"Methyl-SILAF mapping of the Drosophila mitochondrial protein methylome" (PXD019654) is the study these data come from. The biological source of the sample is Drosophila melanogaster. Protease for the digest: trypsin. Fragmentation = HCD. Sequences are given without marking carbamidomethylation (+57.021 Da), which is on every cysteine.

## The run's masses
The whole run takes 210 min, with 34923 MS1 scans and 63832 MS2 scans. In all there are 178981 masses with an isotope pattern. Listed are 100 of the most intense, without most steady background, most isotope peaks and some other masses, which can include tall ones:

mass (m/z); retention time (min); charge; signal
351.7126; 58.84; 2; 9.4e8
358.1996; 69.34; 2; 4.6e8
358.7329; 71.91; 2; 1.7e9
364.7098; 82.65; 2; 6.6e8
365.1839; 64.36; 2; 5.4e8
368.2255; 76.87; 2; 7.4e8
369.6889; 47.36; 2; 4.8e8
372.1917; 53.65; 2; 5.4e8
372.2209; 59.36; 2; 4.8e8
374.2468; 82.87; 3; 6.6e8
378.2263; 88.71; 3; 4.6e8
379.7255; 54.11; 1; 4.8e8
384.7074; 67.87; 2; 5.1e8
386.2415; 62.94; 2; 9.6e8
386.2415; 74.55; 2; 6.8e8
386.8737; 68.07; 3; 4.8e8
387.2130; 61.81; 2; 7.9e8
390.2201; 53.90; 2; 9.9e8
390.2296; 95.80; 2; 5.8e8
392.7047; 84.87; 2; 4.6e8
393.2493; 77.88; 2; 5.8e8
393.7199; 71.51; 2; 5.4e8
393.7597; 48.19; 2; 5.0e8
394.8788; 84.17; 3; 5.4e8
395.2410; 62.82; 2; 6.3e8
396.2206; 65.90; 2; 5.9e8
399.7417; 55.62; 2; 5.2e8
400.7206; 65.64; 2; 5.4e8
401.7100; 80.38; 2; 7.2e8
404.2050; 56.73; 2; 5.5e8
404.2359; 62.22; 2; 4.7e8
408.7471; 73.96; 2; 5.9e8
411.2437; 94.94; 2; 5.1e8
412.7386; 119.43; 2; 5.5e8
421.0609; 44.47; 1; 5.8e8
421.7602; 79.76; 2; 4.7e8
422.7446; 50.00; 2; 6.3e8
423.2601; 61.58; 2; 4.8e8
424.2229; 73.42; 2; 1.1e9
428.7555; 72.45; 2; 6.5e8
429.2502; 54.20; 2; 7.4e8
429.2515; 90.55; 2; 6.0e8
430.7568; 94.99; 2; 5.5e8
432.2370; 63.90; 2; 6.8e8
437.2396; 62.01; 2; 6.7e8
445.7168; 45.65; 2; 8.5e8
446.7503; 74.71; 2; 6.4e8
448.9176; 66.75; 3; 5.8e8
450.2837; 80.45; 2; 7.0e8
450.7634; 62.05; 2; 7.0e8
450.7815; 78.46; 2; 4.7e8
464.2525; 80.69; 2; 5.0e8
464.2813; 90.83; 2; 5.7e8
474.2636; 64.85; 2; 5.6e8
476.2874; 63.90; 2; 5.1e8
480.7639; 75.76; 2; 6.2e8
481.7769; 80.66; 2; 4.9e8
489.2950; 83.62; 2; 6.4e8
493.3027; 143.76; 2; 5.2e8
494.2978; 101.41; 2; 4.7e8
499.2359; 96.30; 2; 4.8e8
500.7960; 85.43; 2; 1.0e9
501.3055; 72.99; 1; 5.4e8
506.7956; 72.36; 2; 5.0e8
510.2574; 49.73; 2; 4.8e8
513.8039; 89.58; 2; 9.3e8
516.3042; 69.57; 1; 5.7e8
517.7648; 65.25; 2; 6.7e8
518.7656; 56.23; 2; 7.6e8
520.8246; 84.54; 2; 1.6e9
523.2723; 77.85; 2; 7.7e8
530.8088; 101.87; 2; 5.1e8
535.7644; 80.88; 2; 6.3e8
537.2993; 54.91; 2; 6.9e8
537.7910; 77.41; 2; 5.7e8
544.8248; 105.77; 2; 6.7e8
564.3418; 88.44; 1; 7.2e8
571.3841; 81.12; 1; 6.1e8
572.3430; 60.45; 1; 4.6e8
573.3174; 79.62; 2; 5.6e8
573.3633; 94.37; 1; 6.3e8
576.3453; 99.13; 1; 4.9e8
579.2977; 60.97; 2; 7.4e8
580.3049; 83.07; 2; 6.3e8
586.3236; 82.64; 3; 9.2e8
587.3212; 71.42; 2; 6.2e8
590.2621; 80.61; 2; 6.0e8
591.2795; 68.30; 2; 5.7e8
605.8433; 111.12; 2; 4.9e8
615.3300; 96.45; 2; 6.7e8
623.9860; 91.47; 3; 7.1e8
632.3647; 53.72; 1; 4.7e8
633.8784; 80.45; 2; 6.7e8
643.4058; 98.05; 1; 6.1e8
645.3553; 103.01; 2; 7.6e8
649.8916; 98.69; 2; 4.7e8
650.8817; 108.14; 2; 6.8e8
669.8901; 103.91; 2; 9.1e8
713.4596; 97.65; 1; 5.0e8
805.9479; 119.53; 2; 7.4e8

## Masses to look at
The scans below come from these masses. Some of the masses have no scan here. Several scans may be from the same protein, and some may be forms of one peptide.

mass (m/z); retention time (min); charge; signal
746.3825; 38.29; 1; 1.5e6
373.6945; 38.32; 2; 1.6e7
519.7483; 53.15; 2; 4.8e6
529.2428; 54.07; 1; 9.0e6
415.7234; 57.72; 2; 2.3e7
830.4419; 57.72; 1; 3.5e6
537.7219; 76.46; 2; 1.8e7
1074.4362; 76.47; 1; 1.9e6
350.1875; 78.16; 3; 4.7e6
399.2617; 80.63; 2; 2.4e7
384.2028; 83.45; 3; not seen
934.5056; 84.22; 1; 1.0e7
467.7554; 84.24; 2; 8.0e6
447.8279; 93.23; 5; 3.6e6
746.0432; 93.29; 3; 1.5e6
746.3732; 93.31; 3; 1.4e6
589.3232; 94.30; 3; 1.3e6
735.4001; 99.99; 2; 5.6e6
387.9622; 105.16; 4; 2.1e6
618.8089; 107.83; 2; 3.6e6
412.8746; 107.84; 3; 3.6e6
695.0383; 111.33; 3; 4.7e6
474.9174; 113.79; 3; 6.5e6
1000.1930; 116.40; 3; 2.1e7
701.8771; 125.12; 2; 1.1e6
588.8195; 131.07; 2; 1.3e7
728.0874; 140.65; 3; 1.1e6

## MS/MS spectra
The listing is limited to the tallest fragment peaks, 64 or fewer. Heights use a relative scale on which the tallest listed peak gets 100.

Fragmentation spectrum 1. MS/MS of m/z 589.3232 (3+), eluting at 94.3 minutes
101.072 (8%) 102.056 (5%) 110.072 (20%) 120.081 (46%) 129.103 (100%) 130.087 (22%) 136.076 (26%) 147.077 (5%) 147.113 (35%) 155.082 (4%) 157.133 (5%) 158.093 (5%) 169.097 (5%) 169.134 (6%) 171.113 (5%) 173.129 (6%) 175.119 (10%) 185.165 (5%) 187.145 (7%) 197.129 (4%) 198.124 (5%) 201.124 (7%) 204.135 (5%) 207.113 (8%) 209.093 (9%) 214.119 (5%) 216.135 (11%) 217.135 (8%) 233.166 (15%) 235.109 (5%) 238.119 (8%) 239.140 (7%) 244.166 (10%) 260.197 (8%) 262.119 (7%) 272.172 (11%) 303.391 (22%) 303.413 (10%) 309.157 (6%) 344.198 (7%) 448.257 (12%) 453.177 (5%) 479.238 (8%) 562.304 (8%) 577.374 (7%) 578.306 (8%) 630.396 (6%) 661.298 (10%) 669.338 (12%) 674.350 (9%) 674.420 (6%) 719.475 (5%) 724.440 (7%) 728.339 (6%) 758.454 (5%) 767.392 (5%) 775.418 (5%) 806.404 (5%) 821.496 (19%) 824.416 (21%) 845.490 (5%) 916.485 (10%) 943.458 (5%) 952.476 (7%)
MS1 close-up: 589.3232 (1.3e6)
Marked peaks:
- y1-H2O, 129.103
- imm(F), 120.081
- y1, 147.113
- y1-NH3, 130.087
- imm(H), 110.072
- y7, 821.496
- b2, 216.135
- b6-NH3, 674.350
- y2, 260.197
- PFVFA internal, 562.304
- y6, 724.440
- y5, 577.374
- PFV internal, 344.198
- b8, 943.458
- b7, 806.404
- b2-H2O, 198.124
- EADH internal, 453.177
- imm(E), 102.056
Likeliest peptide: SKKFEADHPFVFAIK isolated at M+2 (secure)
Protein: FI01422p (Spn43Ab, A1Z6V5)

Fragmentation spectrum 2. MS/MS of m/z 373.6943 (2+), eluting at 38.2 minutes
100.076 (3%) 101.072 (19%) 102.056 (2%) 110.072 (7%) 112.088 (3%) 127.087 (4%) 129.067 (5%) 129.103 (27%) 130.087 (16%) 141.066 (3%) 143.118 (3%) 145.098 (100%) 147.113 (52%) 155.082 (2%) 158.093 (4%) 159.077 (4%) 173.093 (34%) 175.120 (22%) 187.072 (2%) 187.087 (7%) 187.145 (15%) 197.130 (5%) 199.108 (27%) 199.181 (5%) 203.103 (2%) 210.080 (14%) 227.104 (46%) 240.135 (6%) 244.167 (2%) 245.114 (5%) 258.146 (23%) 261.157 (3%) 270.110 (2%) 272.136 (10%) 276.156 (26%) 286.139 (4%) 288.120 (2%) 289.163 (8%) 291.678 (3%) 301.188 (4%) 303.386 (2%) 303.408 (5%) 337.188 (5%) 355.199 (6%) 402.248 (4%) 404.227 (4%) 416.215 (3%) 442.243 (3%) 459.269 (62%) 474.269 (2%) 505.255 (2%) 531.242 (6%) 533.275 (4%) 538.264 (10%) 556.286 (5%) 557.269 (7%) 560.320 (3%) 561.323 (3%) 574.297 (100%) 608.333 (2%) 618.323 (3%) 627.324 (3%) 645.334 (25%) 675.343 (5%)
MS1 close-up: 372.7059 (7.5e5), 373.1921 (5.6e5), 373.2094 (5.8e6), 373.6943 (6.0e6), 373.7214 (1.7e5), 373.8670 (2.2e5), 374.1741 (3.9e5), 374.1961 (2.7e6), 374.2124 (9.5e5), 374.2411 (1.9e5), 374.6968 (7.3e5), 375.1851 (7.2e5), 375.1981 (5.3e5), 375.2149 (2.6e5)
Marked peaks:
- a2, 145.098
- y5, 574.297
- y4, 459.269
- b2, 173.093
- y6, 645.334
- y1, 175.120
- y2-NH3, 272.136
- y2, 289.163
- y5-NH3, 557.269
- y5-H2O, 556.286
- DGI internal, 286.139
- y1-NH3, 158.093
- y3, 402.248
- AD-CO internal, 159.077
- y4-NH3, 442.243
- imm(R-NH3), 112.088
- y6-H2O, 627.324
- b3, 288.120
- AD internal, 187.072
- b2-H2O, 155.082
- b3-H2O, 270.110
Likeliest peptide: TADGINR (secure)
Protein: FI01422p (Spn43Ab, A1Z6V5)

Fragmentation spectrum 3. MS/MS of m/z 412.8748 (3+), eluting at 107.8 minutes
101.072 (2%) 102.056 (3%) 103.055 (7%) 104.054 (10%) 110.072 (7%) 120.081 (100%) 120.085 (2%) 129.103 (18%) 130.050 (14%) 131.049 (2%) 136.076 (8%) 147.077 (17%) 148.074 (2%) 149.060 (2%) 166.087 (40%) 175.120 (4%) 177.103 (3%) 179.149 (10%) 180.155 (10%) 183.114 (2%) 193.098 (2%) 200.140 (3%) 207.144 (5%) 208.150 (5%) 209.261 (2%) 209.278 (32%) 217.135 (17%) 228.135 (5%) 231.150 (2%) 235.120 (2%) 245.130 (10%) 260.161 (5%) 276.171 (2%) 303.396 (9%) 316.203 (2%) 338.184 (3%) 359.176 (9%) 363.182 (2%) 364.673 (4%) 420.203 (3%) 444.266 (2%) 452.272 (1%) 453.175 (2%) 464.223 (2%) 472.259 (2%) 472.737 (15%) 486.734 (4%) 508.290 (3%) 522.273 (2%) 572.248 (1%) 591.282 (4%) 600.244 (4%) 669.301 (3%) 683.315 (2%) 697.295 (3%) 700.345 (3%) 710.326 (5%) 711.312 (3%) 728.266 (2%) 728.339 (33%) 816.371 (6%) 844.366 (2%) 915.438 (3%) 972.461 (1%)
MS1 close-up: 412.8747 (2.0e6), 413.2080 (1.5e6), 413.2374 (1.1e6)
Marked peaks:
- imm(F), 120.081
- y1, 166.087
- b6, 728.339
- PF-CO internal, 217.135
- PF internal, 245.130
- imm(H), 110.072
- b6-H2O, 710.326
- b6^2, 364.673
- b8^2, 486.734
- b5, 591.282
- b6-NH3, 711.312
- a6, 700.345
- imm(E), 102.056
- b2, 276.171
- HP internal, 235.120
- EADH internal, 453.175
- b8, 972.461
Likeliest peptide: KFEADHPFVF (secure)
Protein: FI01422p (Spn43Ab, A1Z6V5)

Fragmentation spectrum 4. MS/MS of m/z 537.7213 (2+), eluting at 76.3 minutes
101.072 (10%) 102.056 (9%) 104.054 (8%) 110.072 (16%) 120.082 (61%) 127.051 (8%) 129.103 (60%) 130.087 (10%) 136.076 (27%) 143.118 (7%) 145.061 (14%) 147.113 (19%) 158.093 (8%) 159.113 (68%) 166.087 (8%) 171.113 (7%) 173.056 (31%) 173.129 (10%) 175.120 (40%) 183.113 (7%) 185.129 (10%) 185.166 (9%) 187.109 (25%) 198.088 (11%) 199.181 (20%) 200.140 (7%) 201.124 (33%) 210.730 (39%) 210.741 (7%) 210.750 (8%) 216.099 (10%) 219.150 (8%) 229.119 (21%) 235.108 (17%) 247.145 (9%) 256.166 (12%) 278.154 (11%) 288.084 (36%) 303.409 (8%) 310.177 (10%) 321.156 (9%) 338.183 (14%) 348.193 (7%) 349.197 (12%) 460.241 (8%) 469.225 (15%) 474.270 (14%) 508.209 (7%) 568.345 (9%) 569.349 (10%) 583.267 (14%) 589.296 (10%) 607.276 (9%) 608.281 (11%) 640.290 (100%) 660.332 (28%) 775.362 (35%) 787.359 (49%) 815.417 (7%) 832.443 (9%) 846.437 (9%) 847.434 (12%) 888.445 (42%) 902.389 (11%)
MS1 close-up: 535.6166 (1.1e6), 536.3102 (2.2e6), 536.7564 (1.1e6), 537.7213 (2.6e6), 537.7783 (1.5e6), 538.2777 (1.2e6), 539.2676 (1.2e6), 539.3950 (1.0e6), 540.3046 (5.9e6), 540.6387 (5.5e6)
Marked peaks:
- y5, 640.290
- imm(F), 120.082
- y6, 787.359
- y1, 175.120
- b3, 288.084
- b2, 173.056
- imm(Y), 136.076
- y3, 469.225
- y4, 583.267
- y2, 338.183
- a2, 145.061
- y7, 902.389
- y2-NH3, 321.156
- imm(M), 104.054
- y1-NH3, 158.093
Likeliest peptide: DGDFGNMYR (secure)
Protein: FI01422p (Spn43Ab, A1Z6V5)

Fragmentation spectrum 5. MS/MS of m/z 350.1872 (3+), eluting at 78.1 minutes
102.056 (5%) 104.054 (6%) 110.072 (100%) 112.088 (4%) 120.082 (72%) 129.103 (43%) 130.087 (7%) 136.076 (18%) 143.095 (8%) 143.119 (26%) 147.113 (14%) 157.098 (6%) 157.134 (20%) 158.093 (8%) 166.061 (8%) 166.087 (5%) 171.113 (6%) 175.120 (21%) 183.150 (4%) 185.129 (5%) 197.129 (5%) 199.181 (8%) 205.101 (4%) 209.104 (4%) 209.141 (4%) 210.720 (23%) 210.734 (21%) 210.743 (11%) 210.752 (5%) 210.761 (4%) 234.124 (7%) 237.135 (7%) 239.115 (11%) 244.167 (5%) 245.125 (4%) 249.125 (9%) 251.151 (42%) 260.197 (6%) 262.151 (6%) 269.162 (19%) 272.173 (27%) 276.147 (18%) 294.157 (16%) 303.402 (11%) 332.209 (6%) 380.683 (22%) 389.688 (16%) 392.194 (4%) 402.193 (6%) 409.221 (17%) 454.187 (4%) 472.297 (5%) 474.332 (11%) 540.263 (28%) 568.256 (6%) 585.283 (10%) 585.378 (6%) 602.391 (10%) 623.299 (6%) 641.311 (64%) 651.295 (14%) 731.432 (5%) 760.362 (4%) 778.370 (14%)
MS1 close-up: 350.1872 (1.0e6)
Marked peaks:
- imm(H), 110.072
- imm(F), 120.082
- y5, 641.311
- GV-CO internal, 129.103
- y4, 540.263
- a2, 143.119
- y6-H2O^2, 380.683
- y1, 175.120
- y3, 409.221
- y6^2, 389.688
- GVH internal, 294.157
- y6, 778.370
- HT internal, 239.115
- y1-NH3, 158.093
- VH internal, 237.135
- imm(M), 104.054
- GV internal, 157.098
- y2, 262.151
- b2, 171.113
- y5-H2O, 623.299
- y6-H2O, 760.362
- VH-CO internal, 209.141
- imm(R-NH3), 112.088
- y2-NH3, 245.125
- y3-NH3, 392.194
Likeliest peptide: LGVHTMFSR isolated at M+1 (secure)
Protein: FI01422p (Spn43Ab, A1Z6V5)

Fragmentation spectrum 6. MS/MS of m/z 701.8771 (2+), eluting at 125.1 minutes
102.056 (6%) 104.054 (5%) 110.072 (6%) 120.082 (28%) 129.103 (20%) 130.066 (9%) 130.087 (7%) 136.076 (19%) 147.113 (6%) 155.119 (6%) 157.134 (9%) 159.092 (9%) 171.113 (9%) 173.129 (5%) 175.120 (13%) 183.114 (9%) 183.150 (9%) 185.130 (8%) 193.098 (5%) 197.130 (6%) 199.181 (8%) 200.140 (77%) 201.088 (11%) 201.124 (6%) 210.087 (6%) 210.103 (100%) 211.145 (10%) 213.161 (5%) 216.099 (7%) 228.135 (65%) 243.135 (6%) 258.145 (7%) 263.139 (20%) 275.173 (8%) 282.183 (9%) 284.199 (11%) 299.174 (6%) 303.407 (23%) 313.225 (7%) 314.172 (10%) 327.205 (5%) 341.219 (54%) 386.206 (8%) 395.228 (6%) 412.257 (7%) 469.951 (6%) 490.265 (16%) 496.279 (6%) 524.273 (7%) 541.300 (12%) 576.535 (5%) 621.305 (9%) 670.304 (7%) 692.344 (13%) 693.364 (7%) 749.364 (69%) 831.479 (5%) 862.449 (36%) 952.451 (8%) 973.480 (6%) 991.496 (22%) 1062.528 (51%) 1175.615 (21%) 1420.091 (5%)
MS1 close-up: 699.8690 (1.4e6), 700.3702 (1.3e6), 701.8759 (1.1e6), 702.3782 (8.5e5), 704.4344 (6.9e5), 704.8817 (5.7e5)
Marked peaks:
- a2, 200.140
- y7, 749.364
- b2, 228.135
- b3, 341.219
- y10, 1062.528
- y8, 862.449
- y9, 991.496
- y11, 1175.615
- y1-H2O, 129.103
- y4, 490.265
- y6, 692.344
- b5, 541.300
- AE internal, 201.088
- LAE internal, 314.172
- y5, 621.305
- LA-CO internal, 157.134
- IG internal, 171.113
- y2, 275.173
- y3-NH3, 386.206
- LA internal, 185.130
- a3, 313.225
- SQ internal, 216.099
- b4, 412.257
- b5-NH3, 524.273
- y1-NH3, 130.087
- y2-NH3, 258.145
- p-NH3^2, 693.364
- y9-H2O, 973.480
- EI internal, 243.135
- y1, 147.113
- b4-NH3, 395.228
- imm(E), 102.056
- imm(M), 104.054
Likeliest peptide: NLLAEIGAMSQQK (secure)
Protein: FI01422p (Spn43Ab, A1Z6V5)

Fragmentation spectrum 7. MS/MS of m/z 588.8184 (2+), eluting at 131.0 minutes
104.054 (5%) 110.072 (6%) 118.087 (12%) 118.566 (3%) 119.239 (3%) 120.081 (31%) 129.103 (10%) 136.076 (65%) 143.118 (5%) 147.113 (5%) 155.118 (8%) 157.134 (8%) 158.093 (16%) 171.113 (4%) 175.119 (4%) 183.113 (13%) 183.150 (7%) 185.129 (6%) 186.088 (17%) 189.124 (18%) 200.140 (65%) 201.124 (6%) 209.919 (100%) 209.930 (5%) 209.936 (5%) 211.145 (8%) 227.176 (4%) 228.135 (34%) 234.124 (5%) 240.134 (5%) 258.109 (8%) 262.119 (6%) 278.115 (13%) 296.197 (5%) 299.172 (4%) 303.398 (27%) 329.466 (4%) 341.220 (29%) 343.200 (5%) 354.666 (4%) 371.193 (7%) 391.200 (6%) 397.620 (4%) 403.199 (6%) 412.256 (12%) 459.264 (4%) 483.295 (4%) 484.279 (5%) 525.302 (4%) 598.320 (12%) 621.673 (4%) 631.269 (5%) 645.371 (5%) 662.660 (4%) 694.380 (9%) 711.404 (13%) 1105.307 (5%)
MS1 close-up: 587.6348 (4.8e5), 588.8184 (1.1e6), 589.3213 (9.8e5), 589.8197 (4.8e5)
Marked peaks:
- imm(Y), 136.076
- a2, 200.140
- b2, 228.135
- b3, 341.220
- y2, 189.124
- b7, 711.404
- y1, 118.087
- b4, 412.256
- b6, 598.320
- b7-NH3, 694.380
- AAD internal, 258.109
- LAAD internal, 371.193
- LYN internal, 391.200
- y2-H2O, 171.113
- b5, 483.295
Likeliest peptide: NLLAADLYNAV (secure)
Protein: FI01422p (Spn43Ab, A1Z6V5)

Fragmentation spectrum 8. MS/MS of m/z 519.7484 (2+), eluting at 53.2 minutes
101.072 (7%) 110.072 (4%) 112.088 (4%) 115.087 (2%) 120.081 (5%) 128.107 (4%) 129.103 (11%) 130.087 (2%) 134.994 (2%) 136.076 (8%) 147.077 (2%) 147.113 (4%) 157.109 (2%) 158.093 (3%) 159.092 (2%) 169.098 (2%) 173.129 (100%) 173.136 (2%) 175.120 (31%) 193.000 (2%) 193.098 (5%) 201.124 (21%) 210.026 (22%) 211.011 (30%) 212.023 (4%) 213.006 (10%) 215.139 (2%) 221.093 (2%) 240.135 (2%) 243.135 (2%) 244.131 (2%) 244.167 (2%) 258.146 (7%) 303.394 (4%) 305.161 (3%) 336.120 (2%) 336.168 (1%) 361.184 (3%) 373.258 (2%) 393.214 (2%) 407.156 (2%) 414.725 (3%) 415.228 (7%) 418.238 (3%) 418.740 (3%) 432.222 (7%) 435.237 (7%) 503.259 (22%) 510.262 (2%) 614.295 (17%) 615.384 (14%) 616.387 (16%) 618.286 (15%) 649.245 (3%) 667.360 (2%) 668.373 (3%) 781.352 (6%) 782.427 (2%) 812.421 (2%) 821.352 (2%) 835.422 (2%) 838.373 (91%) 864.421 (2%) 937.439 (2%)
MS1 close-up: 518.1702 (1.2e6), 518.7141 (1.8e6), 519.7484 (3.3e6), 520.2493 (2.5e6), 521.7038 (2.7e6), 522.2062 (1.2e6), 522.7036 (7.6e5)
Marked peaks:
- a2, 173.129
- y8, 838.373
- y1, 175.120
- y5, 503.259
- b2, 201.124
- y6, 618.286
- imm(Y), 136.076
- y4, 432.222
- b3, 258.146
- y7, 781.352
- GY-CO internal, 193.098
- imm(R-NH3), 112.088
- y1-NH3, 158.093
- y3, 361.184
- b3-H2O, 240.135
- GYD internal, 336.120
- GY internal, 221.093
- y9, 937.439
- y8-NH3, 821.352
- GYDA internal, 407.156
- y1-H2O, 157.109
Likeliest peptide: TVGYDAAADR (secure)
Protein: FI01422p (Spn43Ab, A1Z6V5)

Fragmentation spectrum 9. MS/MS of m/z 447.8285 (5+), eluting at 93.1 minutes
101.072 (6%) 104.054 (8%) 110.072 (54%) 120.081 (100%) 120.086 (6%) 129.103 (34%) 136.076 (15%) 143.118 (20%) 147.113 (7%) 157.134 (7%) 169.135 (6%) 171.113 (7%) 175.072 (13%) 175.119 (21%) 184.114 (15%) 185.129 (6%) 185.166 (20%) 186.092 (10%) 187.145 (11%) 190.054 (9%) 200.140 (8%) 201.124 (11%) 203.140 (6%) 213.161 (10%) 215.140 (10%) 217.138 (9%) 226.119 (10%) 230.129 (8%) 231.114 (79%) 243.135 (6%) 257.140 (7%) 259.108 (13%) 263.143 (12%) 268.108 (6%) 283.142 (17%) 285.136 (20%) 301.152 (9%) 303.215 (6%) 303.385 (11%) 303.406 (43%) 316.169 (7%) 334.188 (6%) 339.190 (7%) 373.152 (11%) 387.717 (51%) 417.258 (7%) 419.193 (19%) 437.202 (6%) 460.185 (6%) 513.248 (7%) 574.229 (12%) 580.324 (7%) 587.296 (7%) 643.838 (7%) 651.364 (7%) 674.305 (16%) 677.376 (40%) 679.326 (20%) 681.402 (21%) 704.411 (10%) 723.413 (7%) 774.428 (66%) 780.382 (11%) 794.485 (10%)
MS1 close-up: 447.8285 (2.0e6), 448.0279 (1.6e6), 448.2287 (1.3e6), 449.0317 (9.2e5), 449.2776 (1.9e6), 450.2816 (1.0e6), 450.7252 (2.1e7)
Marked peaks:
- imm(F), 120.081
- y6, 774.428
- imm(H), 110.072
- y6^2, 387.717
- y5, 677.376
- y1, 175.119
- FH internal, 285.136
- imm(Y), 136.076
- b2-NH3, 259.108
- b5-H2O, 574.229
- b3-H2O, 373.152
- y10^2, 643.838
- FH-CO internal, 257.140
- y9^2, 587.296
- y5^2, 339.190
- y4, 580.324
- LDFH internal, 513.248
- y3, 417.258
- a1, 101.072
- b4-H2O, 460.185
- y2, 303.215
Likeliest peptide: QFDSNIDKLDFHPPYNKR isolated at M+1 (probable)
Protein: FI01422p (Spn43Ab, A1Z6V5)

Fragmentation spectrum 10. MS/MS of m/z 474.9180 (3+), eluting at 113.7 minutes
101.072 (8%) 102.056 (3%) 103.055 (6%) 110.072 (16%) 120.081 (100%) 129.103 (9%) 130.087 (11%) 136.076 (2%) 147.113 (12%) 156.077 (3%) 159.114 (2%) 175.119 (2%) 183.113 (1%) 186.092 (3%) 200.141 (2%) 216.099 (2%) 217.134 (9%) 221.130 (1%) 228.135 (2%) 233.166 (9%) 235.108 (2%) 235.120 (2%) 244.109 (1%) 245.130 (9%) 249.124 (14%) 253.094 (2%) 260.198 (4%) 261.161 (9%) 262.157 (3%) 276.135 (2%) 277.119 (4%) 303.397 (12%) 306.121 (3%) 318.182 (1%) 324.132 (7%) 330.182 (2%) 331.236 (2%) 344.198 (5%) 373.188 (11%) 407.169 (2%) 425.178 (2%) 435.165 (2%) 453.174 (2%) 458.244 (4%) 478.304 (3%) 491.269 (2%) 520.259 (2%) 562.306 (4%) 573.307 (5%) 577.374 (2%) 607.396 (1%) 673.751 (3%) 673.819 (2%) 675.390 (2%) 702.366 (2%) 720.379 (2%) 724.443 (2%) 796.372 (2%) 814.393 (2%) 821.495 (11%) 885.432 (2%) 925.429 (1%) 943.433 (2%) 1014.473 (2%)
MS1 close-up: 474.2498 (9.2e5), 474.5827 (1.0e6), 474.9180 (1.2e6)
Marked peaks:
- imm(F), 120.081
- imm(H), 110.072
- a2, 249.124
- y1, 147.113
- y7, 821.495
- y1-NH3, 130.087
- y1-H2O, 129.103
- PF internal, 245.130
- PF-CO internal, 217.134
- ADH internal, 324.132
- PFV internal, 344.198
- PFVFA internal, 562.306
- y2, 260.198
- b2, 277.119
- imm(E), 102.056
- y4, 478.304
- y6, 724.443
- DH internal, 253.094
- HP internal, 235.120
- PFVF internal, 491.269
- y3, 331.236
- y5, 577.374
- b8, 943.433
- EADH internal, 453.174
- PFVFAI internal, 675.390
- VFA internal, 318.182
- b8-H2O, 925.429
Likeliest peptide: FEADHPFVFAIK isolated at M+2 (secure)
Protein: FI01422p (Spn43Ab, A1Z6V5)

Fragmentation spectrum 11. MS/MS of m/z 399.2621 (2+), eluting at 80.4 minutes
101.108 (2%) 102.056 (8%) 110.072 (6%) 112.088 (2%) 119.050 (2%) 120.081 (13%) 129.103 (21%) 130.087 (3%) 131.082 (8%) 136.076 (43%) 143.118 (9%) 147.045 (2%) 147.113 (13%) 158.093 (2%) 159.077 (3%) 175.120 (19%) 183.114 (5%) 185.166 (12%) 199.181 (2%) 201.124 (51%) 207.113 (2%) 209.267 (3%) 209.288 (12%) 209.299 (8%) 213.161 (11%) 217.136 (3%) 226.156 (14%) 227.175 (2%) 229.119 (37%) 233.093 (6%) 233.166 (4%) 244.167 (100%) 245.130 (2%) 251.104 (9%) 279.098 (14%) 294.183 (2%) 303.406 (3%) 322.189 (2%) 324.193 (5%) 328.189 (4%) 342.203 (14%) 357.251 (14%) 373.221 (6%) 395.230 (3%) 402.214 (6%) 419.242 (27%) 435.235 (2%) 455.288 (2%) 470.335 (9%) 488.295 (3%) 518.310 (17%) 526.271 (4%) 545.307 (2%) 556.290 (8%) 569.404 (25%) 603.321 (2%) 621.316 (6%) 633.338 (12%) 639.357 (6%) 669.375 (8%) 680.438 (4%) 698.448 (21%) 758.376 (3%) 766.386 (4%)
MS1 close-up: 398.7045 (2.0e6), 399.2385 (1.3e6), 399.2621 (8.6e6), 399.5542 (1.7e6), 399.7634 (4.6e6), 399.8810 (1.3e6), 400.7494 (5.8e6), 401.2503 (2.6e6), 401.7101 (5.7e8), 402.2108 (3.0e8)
Marked peaks:
- y2, 244.167
- a2, 201.124
- b2, 229.119
- y5, 569.404
- y1-H2O, 129.103
- y6, 698.448
- EVL internal, 342.203
- y2-H2O, 226.156
- y3, 357.251
- y1, 147.113
- VL-CO internal, 185.166
- VL internal, 213.161
- y4, 470.335
- imm(E), 102.056
- EVL-H2O internal, 324.193
- y6-H2O, 680.438
- b3, 328.189
- y1-NH3, 130.087
- imm(K), 101.108
- LL internal, 227.175
- EVLL internal, 455.288
- LL-CO internal, 199.181
Likeliest peptide: VEVLLPK (secure)
Protein: FI01422p (Spn43Ab, A1Z6V5)

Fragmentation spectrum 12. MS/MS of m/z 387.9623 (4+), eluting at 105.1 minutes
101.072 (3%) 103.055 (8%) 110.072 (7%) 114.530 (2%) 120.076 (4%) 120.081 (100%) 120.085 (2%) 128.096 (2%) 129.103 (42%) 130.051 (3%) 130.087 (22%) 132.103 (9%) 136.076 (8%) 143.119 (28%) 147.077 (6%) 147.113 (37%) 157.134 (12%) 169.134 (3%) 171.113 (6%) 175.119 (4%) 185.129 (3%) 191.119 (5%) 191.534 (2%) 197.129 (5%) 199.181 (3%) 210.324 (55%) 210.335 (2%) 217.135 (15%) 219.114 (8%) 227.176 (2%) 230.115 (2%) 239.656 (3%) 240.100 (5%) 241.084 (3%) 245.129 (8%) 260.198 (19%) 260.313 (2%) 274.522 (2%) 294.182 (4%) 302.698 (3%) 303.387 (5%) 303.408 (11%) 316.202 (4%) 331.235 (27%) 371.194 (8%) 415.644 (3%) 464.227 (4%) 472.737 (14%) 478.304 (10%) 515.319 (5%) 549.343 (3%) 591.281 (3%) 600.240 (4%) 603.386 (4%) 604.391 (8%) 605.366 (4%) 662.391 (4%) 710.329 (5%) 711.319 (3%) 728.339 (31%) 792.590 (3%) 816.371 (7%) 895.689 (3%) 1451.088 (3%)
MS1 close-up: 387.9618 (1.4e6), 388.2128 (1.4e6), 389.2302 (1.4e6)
Against scan 3, the neutral mass is about 312.22 Da heavier. The peaks in common include scan 3's b5 and b6. Shifted by that mass: scan 3's y1 to 478.304 (y4 here).
Marked peaks:
- imm(F), 120.081
- y1-H2O, 129.103
- y1, 147.113
- b6, 728.339
- y3, 331.235
- y1-NH3, 130.087
- y2, 260.198
- PF-CO internal, 217.135
- AI-CO internal, 157.134
- y4, 478.304
- FA internal, 219.114
- PF internal, 245.129
- imm(H), 110.072
- b6-H2O, 710.329
- FA-CO internal, 191.119
- b5, 591.281
- AI internal, 185.129
- y4^2, 239.656
- b6-NH3, 711.319
- b4-NH3^2, 230.115
Likeliest peptide: KFEADHPFVFAIK (secure)
Protein: FI01422p (Spn43Ab, A1Z6V5)

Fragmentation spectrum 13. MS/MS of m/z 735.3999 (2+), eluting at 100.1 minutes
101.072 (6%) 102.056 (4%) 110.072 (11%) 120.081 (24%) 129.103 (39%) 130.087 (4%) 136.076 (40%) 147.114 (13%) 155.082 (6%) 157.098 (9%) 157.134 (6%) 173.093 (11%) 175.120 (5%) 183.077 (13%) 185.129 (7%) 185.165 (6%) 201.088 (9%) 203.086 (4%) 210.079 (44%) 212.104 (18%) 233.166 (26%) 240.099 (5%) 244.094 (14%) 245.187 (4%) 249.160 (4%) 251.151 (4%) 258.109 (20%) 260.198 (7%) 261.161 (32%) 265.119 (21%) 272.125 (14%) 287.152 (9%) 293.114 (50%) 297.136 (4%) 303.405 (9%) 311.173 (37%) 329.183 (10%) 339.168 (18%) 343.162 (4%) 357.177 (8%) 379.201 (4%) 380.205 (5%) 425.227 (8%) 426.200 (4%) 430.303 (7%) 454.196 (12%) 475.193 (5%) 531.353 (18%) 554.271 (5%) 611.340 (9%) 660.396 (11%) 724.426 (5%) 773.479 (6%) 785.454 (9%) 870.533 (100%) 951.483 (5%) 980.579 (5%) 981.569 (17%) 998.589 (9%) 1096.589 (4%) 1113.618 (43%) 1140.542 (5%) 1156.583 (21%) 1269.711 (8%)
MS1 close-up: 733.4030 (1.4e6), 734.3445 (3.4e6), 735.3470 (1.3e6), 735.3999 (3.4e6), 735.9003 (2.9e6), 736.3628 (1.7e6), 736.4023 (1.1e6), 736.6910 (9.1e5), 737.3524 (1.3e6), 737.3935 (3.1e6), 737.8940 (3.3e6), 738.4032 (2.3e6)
Marked peaks:
- y8, 870.533
- y10, 1113.618
- y1-H2O, 129.103
- b3, 258.109
- y5, 531.353
- b4-H2O, 339.168
- y9-NH3, 981.569
- GVD internal, 272.125
- b2-H2O, 183.077
- y1, 147.114
- b5-H2O, 454.196
- a2, 173.093
- y6, 660.396
- a4, 329.183
- PLETGL internal, 611.340
- b2, 201.088
- y9, 998.589
- b4, 357.177
- y12, 1269.711
- y2, 260.198
- y4, 430.303
- y7, 773.479
- imm(Q), 101.072
- b3-H2O, 240.099
- y9-H2O, 980.579
- y10-NH3, 1096.589
- VDQ internal, 343.162
- a1, 102.056
- y1-NH3, 130.087
Likeliest peptide: EAGVDQPLETGLLK (secure)
Protein: FI01422p (Spn43Ab, A1Z6V5)

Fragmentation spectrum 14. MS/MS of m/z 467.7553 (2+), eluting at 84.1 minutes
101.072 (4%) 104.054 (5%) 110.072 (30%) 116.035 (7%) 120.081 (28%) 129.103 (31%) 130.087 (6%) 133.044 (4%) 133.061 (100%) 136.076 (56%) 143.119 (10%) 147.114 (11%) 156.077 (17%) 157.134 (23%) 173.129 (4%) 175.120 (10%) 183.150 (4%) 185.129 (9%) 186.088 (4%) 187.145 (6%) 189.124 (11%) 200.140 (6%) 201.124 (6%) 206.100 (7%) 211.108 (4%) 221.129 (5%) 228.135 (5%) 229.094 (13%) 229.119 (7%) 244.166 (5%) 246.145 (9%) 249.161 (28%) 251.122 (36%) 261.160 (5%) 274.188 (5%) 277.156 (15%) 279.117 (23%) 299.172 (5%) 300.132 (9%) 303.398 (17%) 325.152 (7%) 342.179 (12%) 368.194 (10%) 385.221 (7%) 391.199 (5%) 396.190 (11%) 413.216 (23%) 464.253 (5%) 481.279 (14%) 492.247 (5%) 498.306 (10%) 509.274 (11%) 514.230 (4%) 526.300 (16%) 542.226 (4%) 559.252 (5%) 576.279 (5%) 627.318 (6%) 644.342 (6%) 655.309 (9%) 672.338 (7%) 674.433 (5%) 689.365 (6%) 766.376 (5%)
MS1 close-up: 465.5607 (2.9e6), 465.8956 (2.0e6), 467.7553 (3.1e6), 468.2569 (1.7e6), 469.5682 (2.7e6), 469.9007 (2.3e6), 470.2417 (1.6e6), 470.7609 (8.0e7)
Marked peaks:
- y1, 133.061
- imm(Y), 136.076
- b4, 413.216
- a2, 157.134
- b5, 526.300
- NNI internal, 342.179
- b5-NH3, 509.274
- b4-NH3, 396.190
- a5, 498.306
- y2, 246.145
- ANN internal, 300.132
- b2, 185.129
- b6-NH3, 672.338
- y1-NH3, 116.035
- y2-NH3, 229.119
- a4, 385.221
- b6, 689.365
- b3, 299.172
- y2-H2O, 228.135
- y3-H2O, 391.199
Likeliest peptide: LANNIYIN (secure)
Protein: FI01422p (Spn43Ab, A1Z6V5)

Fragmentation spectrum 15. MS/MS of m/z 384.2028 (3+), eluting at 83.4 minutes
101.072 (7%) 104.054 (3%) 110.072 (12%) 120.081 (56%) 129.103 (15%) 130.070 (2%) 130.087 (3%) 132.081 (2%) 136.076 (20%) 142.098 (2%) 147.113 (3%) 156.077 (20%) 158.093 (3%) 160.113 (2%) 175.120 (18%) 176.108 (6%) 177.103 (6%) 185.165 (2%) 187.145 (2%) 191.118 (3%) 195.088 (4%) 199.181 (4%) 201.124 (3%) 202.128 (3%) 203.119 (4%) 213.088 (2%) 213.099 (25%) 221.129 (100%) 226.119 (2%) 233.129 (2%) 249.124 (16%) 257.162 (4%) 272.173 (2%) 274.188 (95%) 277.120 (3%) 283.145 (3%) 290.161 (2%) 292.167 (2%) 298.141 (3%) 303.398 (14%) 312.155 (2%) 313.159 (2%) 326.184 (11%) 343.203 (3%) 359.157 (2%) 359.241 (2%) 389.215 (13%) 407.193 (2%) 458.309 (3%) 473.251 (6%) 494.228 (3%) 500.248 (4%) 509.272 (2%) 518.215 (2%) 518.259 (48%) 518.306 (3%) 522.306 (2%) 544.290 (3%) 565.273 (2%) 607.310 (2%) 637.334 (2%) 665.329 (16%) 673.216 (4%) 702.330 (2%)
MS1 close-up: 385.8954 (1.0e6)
Marked peaks:
- imm(F), 120.081
- y2, 213.099
- y1, 156.077
- imm(Y), 136.076
- imm(H), 110.072
- y3, 326.184
- y4, 473.251
- y2-H2O, 195.088
- b4, 494.228
- y5, 544.290
- b2, 292.167
- b3, 407.193
- b5, 607.310
Likeliest peptide: YKDSIAFIGH (secure)
Protein: FI01422p (Spn43Ab, A1Z6V5)

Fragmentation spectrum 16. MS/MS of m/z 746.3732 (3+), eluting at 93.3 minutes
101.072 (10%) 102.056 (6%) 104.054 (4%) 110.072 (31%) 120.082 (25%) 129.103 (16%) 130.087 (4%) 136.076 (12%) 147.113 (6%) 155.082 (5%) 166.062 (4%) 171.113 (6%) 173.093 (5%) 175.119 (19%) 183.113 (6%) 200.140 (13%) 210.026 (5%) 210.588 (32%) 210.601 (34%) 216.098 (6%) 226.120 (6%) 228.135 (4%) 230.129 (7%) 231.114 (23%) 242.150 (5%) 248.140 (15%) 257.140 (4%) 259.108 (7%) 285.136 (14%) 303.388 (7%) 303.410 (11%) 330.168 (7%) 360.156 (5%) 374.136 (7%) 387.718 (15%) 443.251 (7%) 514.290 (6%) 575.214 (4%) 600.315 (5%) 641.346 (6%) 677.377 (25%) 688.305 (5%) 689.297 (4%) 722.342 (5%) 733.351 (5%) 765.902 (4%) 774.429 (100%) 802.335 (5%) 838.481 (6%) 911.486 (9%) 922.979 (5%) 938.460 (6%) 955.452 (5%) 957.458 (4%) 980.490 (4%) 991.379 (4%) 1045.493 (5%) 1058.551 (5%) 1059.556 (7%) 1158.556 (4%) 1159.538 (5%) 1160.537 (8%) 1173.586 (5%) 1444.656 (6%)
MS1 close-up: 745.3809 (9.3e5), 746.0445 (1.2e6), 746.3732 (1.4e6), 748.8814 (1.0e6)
Marked peaks:
- y6, 774.429
- imm(H), 110.072
- imm(F), 120.082
- y5, 677.377
- y1, 175.119
- a2, 248.140
- y6^2, 387.718
- FH internal, 285.136
- imm(Y), 136.076
- a1, 101.072
- y7, 911.486
- b10-H2O iso1, 1160.537
- b3-NH3, 374.136
- y8 iso1, 1059.556
- b2-NH3, 259.108
- b12-NH3, 1444.656
- b6-H2O, 688.305
- b10-H2O, 1159.538
- y9, 1173.586
- y8, 1058.551
- y15^2, 922.979
- PPYNK internal, 600.315
- b12-H2O^2, 722.342
- b9-NH3, 1045.493
- y16^2, 980.490
- FH-CO internal, 257.140
- b5-H2O, 575.214
Likeliest peptide: QFDSN[Deamidated]IDKLDFHPPYNKR isolated at M+2 (favoured); else QFDSNIDKLDFHPPYNKR isolated at M+3 (outside chance)
The 1 Da shift has two readings: isotope or deamidation.
Protein: FI01422p (Spn43Ab, A1Z6V5)

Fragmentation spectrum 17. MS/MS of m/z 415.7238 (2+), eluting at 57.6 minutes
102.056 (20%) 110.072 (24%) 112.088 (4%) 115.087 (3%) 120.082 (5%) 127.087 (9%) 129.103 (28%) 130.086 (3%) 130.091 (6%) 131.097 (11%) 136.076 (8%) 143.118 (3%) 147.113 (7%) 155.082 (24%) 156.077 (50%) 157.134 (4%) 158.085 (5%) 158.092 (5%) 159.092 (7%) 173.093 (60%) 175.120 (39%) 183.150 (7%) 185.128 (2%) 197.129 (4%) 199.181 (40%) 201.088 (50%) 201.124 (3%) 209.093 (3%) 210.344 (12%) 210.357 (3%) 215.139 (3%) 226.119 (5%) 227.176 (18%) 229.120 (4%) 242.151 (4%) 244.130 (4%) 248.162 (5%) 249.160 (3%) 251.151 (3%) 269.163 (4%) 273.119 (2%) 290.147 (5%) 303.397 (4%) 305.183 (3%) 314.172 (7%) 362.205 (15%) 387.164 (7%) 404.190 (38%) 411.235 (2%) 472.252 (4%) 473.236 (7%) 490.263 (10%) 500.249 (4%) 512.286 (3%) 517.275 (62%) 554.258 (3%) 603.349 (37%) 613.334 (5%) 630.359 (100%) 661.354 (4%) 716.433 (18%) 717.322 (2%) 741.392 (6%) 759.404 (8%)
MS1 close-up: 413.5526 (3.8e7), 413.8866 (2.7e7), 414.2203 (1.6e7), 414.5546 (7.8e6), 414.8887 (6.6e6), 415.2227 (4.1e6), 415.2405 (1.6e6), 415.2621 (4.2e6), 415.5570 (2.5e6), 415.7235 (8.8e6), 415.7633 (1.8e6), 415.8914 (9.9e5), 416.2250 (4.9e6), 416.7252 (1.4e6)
Marked peaks:
- y5, 630.359
- y4, 517.275
- a2, 173.093
- b2, 201.088
- LL-CO internal, 199.181
- y1, 175.120
- y3, 404.190
- imm(E), 102.056
- LL internal, 227.176
- y6, 759.404
- y3-NH3, 387.164
- b3, 314.172
- y6-H2O, 741.392
- y1-NH3, 158.092
- y5-NH3, 613.334
- y2, 290.147
- imm(R-NH3), 112.088
- y4-NH3, 500.249
- y2-NH3, 273.119
Likeliest peptide: AELLNDR (secure)
Protein: FI01422p (Spn43Ab, A1Z6V5)

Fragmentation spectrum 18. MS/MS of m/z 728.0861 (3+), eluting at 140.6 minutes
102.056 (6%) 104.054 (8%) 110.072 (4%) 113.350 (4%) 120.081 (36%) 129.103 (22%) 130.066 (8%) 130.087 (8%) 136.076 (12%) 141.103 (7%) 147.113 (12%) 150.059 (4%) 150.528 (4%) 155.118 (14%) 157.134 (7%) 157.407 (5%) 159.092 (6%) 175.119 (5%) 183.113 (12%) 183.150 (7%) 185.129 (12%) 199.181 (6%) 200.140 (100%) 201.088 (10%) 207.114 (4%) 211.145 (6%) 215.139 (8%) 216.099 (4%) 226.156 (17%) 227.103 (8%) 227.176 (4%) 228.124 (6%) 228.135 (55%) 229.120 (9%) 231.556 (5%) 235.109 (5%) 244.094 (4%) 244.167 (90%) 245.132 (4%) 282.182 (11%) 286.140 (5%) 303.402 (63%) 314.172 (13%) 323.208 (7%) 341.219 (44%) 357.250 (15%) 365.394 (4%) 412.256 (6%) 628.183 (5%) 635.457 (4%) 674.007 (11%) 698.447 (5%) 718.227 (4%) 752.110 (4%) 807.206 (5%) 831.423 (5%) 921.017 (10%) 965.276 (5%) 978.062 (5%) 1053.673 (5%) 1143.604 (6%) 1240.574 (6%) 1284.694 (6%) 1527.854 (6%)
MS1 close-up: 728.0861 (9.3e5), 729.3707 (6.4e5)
Marked peaks:
- a2, 200.140
- y2, 244.167
- b2, 228.135
- b3, 341.219
- y1-H2O, 129.103
- y2-H2O, 226.156
- y3, 357.250
- LAE internal, 314.172
- y1, 147.113
- LA internal, 185.129
- y17^2, 921.017
- AE internal, 201.088
- VE internal, 229.120
- y1-NH3, 130.087
- imm(M), 104.054
- LA-CO internal, 157.134
- LP-CO internal, 183.150
- b3-H2O, 323.208
- LL-CO internal, 199.181
- LP internal, 211.145
- imm(E), 102.056
- y14, 1527.854
- b4, 412.256
- y6, 698.447
- y9, 1053.673
- SQ internal, 216.099
- LL internal, 227.176
Likeliest peptide: NLLAEIGAMSQQKVEVLLPK isolated at M+1 (probable)
Protein: FI01422p (Spn43Ab, A1Z6V5)

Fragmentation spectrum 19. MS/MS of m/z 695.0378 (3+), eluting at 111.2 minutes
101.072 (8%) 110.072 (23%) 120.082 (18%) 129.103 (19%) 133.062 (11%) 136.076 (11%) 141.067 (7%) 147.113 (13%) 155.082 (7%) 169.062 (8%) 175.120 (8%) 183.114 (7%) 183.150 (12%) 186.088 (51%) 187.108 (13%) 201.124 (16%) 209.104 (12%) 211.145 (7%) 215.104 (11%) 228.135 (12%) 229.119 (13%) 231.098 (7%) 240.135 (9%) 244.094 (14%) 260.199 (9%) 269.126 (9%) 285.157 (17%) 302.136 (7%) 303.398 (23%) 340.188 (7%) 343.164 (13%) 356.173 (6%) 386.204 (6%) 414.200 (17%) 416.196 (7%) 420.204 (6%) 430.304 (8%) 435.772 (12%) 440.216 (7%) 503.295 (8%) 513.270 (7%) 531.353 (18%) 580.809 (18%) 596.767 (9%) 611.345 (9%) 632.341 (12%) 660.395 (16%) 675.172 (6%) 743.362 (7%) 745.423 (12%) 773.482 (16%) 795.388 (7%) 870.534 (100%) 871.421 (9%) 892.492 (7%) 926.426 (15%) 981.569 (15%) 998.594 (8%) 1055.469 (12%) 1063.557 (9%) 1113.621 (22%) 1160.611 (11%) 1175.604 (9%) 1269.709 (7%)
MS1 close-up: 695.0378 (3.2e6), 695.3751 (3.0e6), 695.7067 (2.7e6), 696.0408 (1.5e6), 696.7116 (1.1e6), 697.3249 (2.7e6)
Compared with scan 13, the neutral mass is about 613.31 Da heavier. Recurring here: that scan's y4, y5, y6, y7, y8, y9, y10 and y12. Shifted by that mass: that scan's b3 to 871.421 (b9 here).
Marked peaks:
- y8, 870.534
- b2, 186.088
- y10, 1113.621
- y1-H2O, 129.103
- y5, 531.353
- b4, 414.200
- b3, 285.157
- y6, 660.395
- y7, 773.482
- VT internal, 201.124
- y9-NH3, 981.569
- DQ internal, 244.094
- NVE internal, 343.164
- VD-CO internal, 187.108
- y1, 147.113
- VE internal, 229.119
- AGV internal, 228.135
- y8^2, 435.772
- PL-CO internal, 183.150
- VD internal, 215.104
- PLETGL internal, 611.345
- y2, 260.199
- b9, 871.421
- b2-NH3, 169.062
- y9, 998.594
- imm(Q), 101.072
- y4, 430.304
- TEA internal, 302.136
- VDQP internal, 440.216
- PLE internal, 340.188
- PL internal, 211.145
- VT-H2O internal, 183.114
- TE internal, 231.098
- b5, 513.270
- b7, 743.362
- y12, 1269.709
- a4, 386.204
Likeliest peptide: ANVEVTEAGVDQPLETGLLK (secure)
Protein: FI01422p (Spn43Ab, A1Z6V5)

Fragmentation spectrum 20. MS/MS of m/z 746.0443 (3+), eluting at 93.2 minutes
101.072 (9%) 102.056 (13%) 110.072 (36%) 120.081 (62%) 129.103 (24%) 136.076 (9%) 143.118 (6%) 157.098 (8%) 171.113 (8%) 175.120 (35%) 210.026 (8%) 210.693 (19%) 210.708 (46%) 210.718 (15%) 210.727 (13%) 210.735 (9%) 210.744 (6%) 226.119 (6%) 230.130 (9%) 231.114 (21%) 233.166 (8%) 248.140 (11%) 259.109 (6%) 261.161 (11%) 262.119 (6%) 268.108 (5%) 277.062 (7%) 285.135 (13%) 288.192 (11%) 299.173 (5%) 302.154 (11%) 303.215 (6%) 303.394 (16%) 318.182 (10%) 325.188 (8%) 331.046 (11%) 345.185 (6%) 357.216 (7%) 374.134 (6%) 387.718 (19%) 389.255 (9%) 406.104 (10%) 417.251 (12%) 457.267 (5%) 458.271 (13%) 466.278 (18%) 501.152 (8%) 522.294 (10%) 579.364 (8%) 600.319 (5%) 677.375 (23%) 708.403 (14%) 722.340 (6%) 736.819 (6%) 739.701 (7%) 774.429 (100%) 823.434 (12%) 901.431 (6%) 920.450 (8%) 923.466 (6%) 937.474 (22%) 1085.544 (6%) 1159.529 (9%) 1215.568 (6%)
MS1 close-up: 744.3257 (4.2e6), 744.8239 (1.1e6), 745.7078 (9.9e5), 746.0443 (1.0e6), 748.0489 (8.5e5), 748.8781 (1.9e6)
Marked peaks:
- y6, 774.429
- imm(F), 120.081
- imm(H), 110.072
- y1, 175.120
- y5, 677.375
- y6^2, 387.718
- FH internal, 285.135
- a2, 248.140
- imm(Y), 136.076
- a1, 101.072
- b10-NH3, 1159.529
- p-NH3^3, 739.701
- IDK internal, 357.216
- b2-NH3, 259.109
- b12-NH3^2, 722.340
- y2, 303.215
- b3-NH3, 374.134
- PPYNK internal, 600.319
Likeliest peptide: QFDSNIDKLDFHPPYNKR isolated at M+2 (probable)
Protein: FI01422p (Spn43Ab, A1Z6V5)

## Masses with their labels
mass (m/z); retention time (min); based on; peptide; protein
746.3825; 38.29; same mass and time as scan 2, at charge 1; TADGINR; Spn43Ab
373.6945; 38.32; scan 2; TADGINR; Spn43Ab
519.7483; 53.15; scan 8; TVGYDAAADR; Spn43Ab
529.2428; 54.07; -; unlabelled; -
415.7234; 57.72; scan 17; AELLNDR; Spn43Ab
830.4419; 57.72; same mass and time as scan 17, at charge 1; AELLNDR; Spn43Ab
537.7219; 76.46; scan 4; DGDFGNMYR; Spn43Ab
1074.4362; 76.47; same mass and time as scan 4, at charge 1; DGDFGNMYR; Spn43Ab
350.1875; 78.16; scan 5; LGVHTMFSR isolated at M+1; Spn43Ab
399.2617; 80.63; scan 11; VEVLLPK; Spn43Ab
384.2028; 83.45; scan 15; YKDSIAFIGH; Spn43Ab
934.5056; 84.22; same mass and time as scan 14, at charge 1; LANNIYIN; Spn43Ab
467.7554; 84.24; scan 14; LANNIYIN; Spn43Ab
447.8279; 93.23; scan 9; QFDSNIDKLDFHPPYNKR isolated at M+1; Spn43Ab
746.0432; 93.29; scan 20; QFDSNIDKLDFHPPYNKR isolated at M+2; Spn43Ab
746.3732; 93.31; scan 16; QFDSN[Deamidated]IDKLDFHPPYNKR isolated at M+2 (uncertain); Spn43Ab
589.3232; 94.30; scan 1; SKKFEADHPFVFAIK isolated at M+2; Spn43Ab
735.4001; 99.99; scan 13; EAGVDQPLETGLLK; Spn43Ab
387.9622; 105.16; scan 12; KFEADHPFVFAIK; Spn43Ab
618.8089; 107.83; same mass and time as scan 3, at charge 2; KFEADHPFVF; Spn43Ab
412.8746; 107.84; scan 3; KFEADHPFVF; Spn43Ab
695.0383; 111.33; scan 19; ANVEVTEAGVDQPLETGLLK; Spn43Ab
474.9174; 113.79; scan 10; FEADHPFVFAIK isolated at M+2; Spn43Ab
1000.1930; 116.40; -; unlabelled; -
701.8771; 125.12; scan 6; NLLAEIGAMSQQK; Spn43Ab
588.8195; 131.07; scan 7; NLLAADLYNAV; Spn43Ab
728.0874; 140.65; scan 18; NLLAEIGAMSQQKVEVLLPK isolated at M+1; Spn43Ab

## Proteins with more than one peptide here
- Scans 1, 2, 3, 4, 5, 6, 7, 8, 9, 10, 11, 12, 13, 14, 15, 16, 17, 18, 19 and 20: 18 peptides of FI01422p (Spn43Ab, A1Z6V5). These scans cover residues 20-40, 108-115, 131-155, 171-177, 271-290, 306-323, 337-356 and 362-386 of its 393 residues.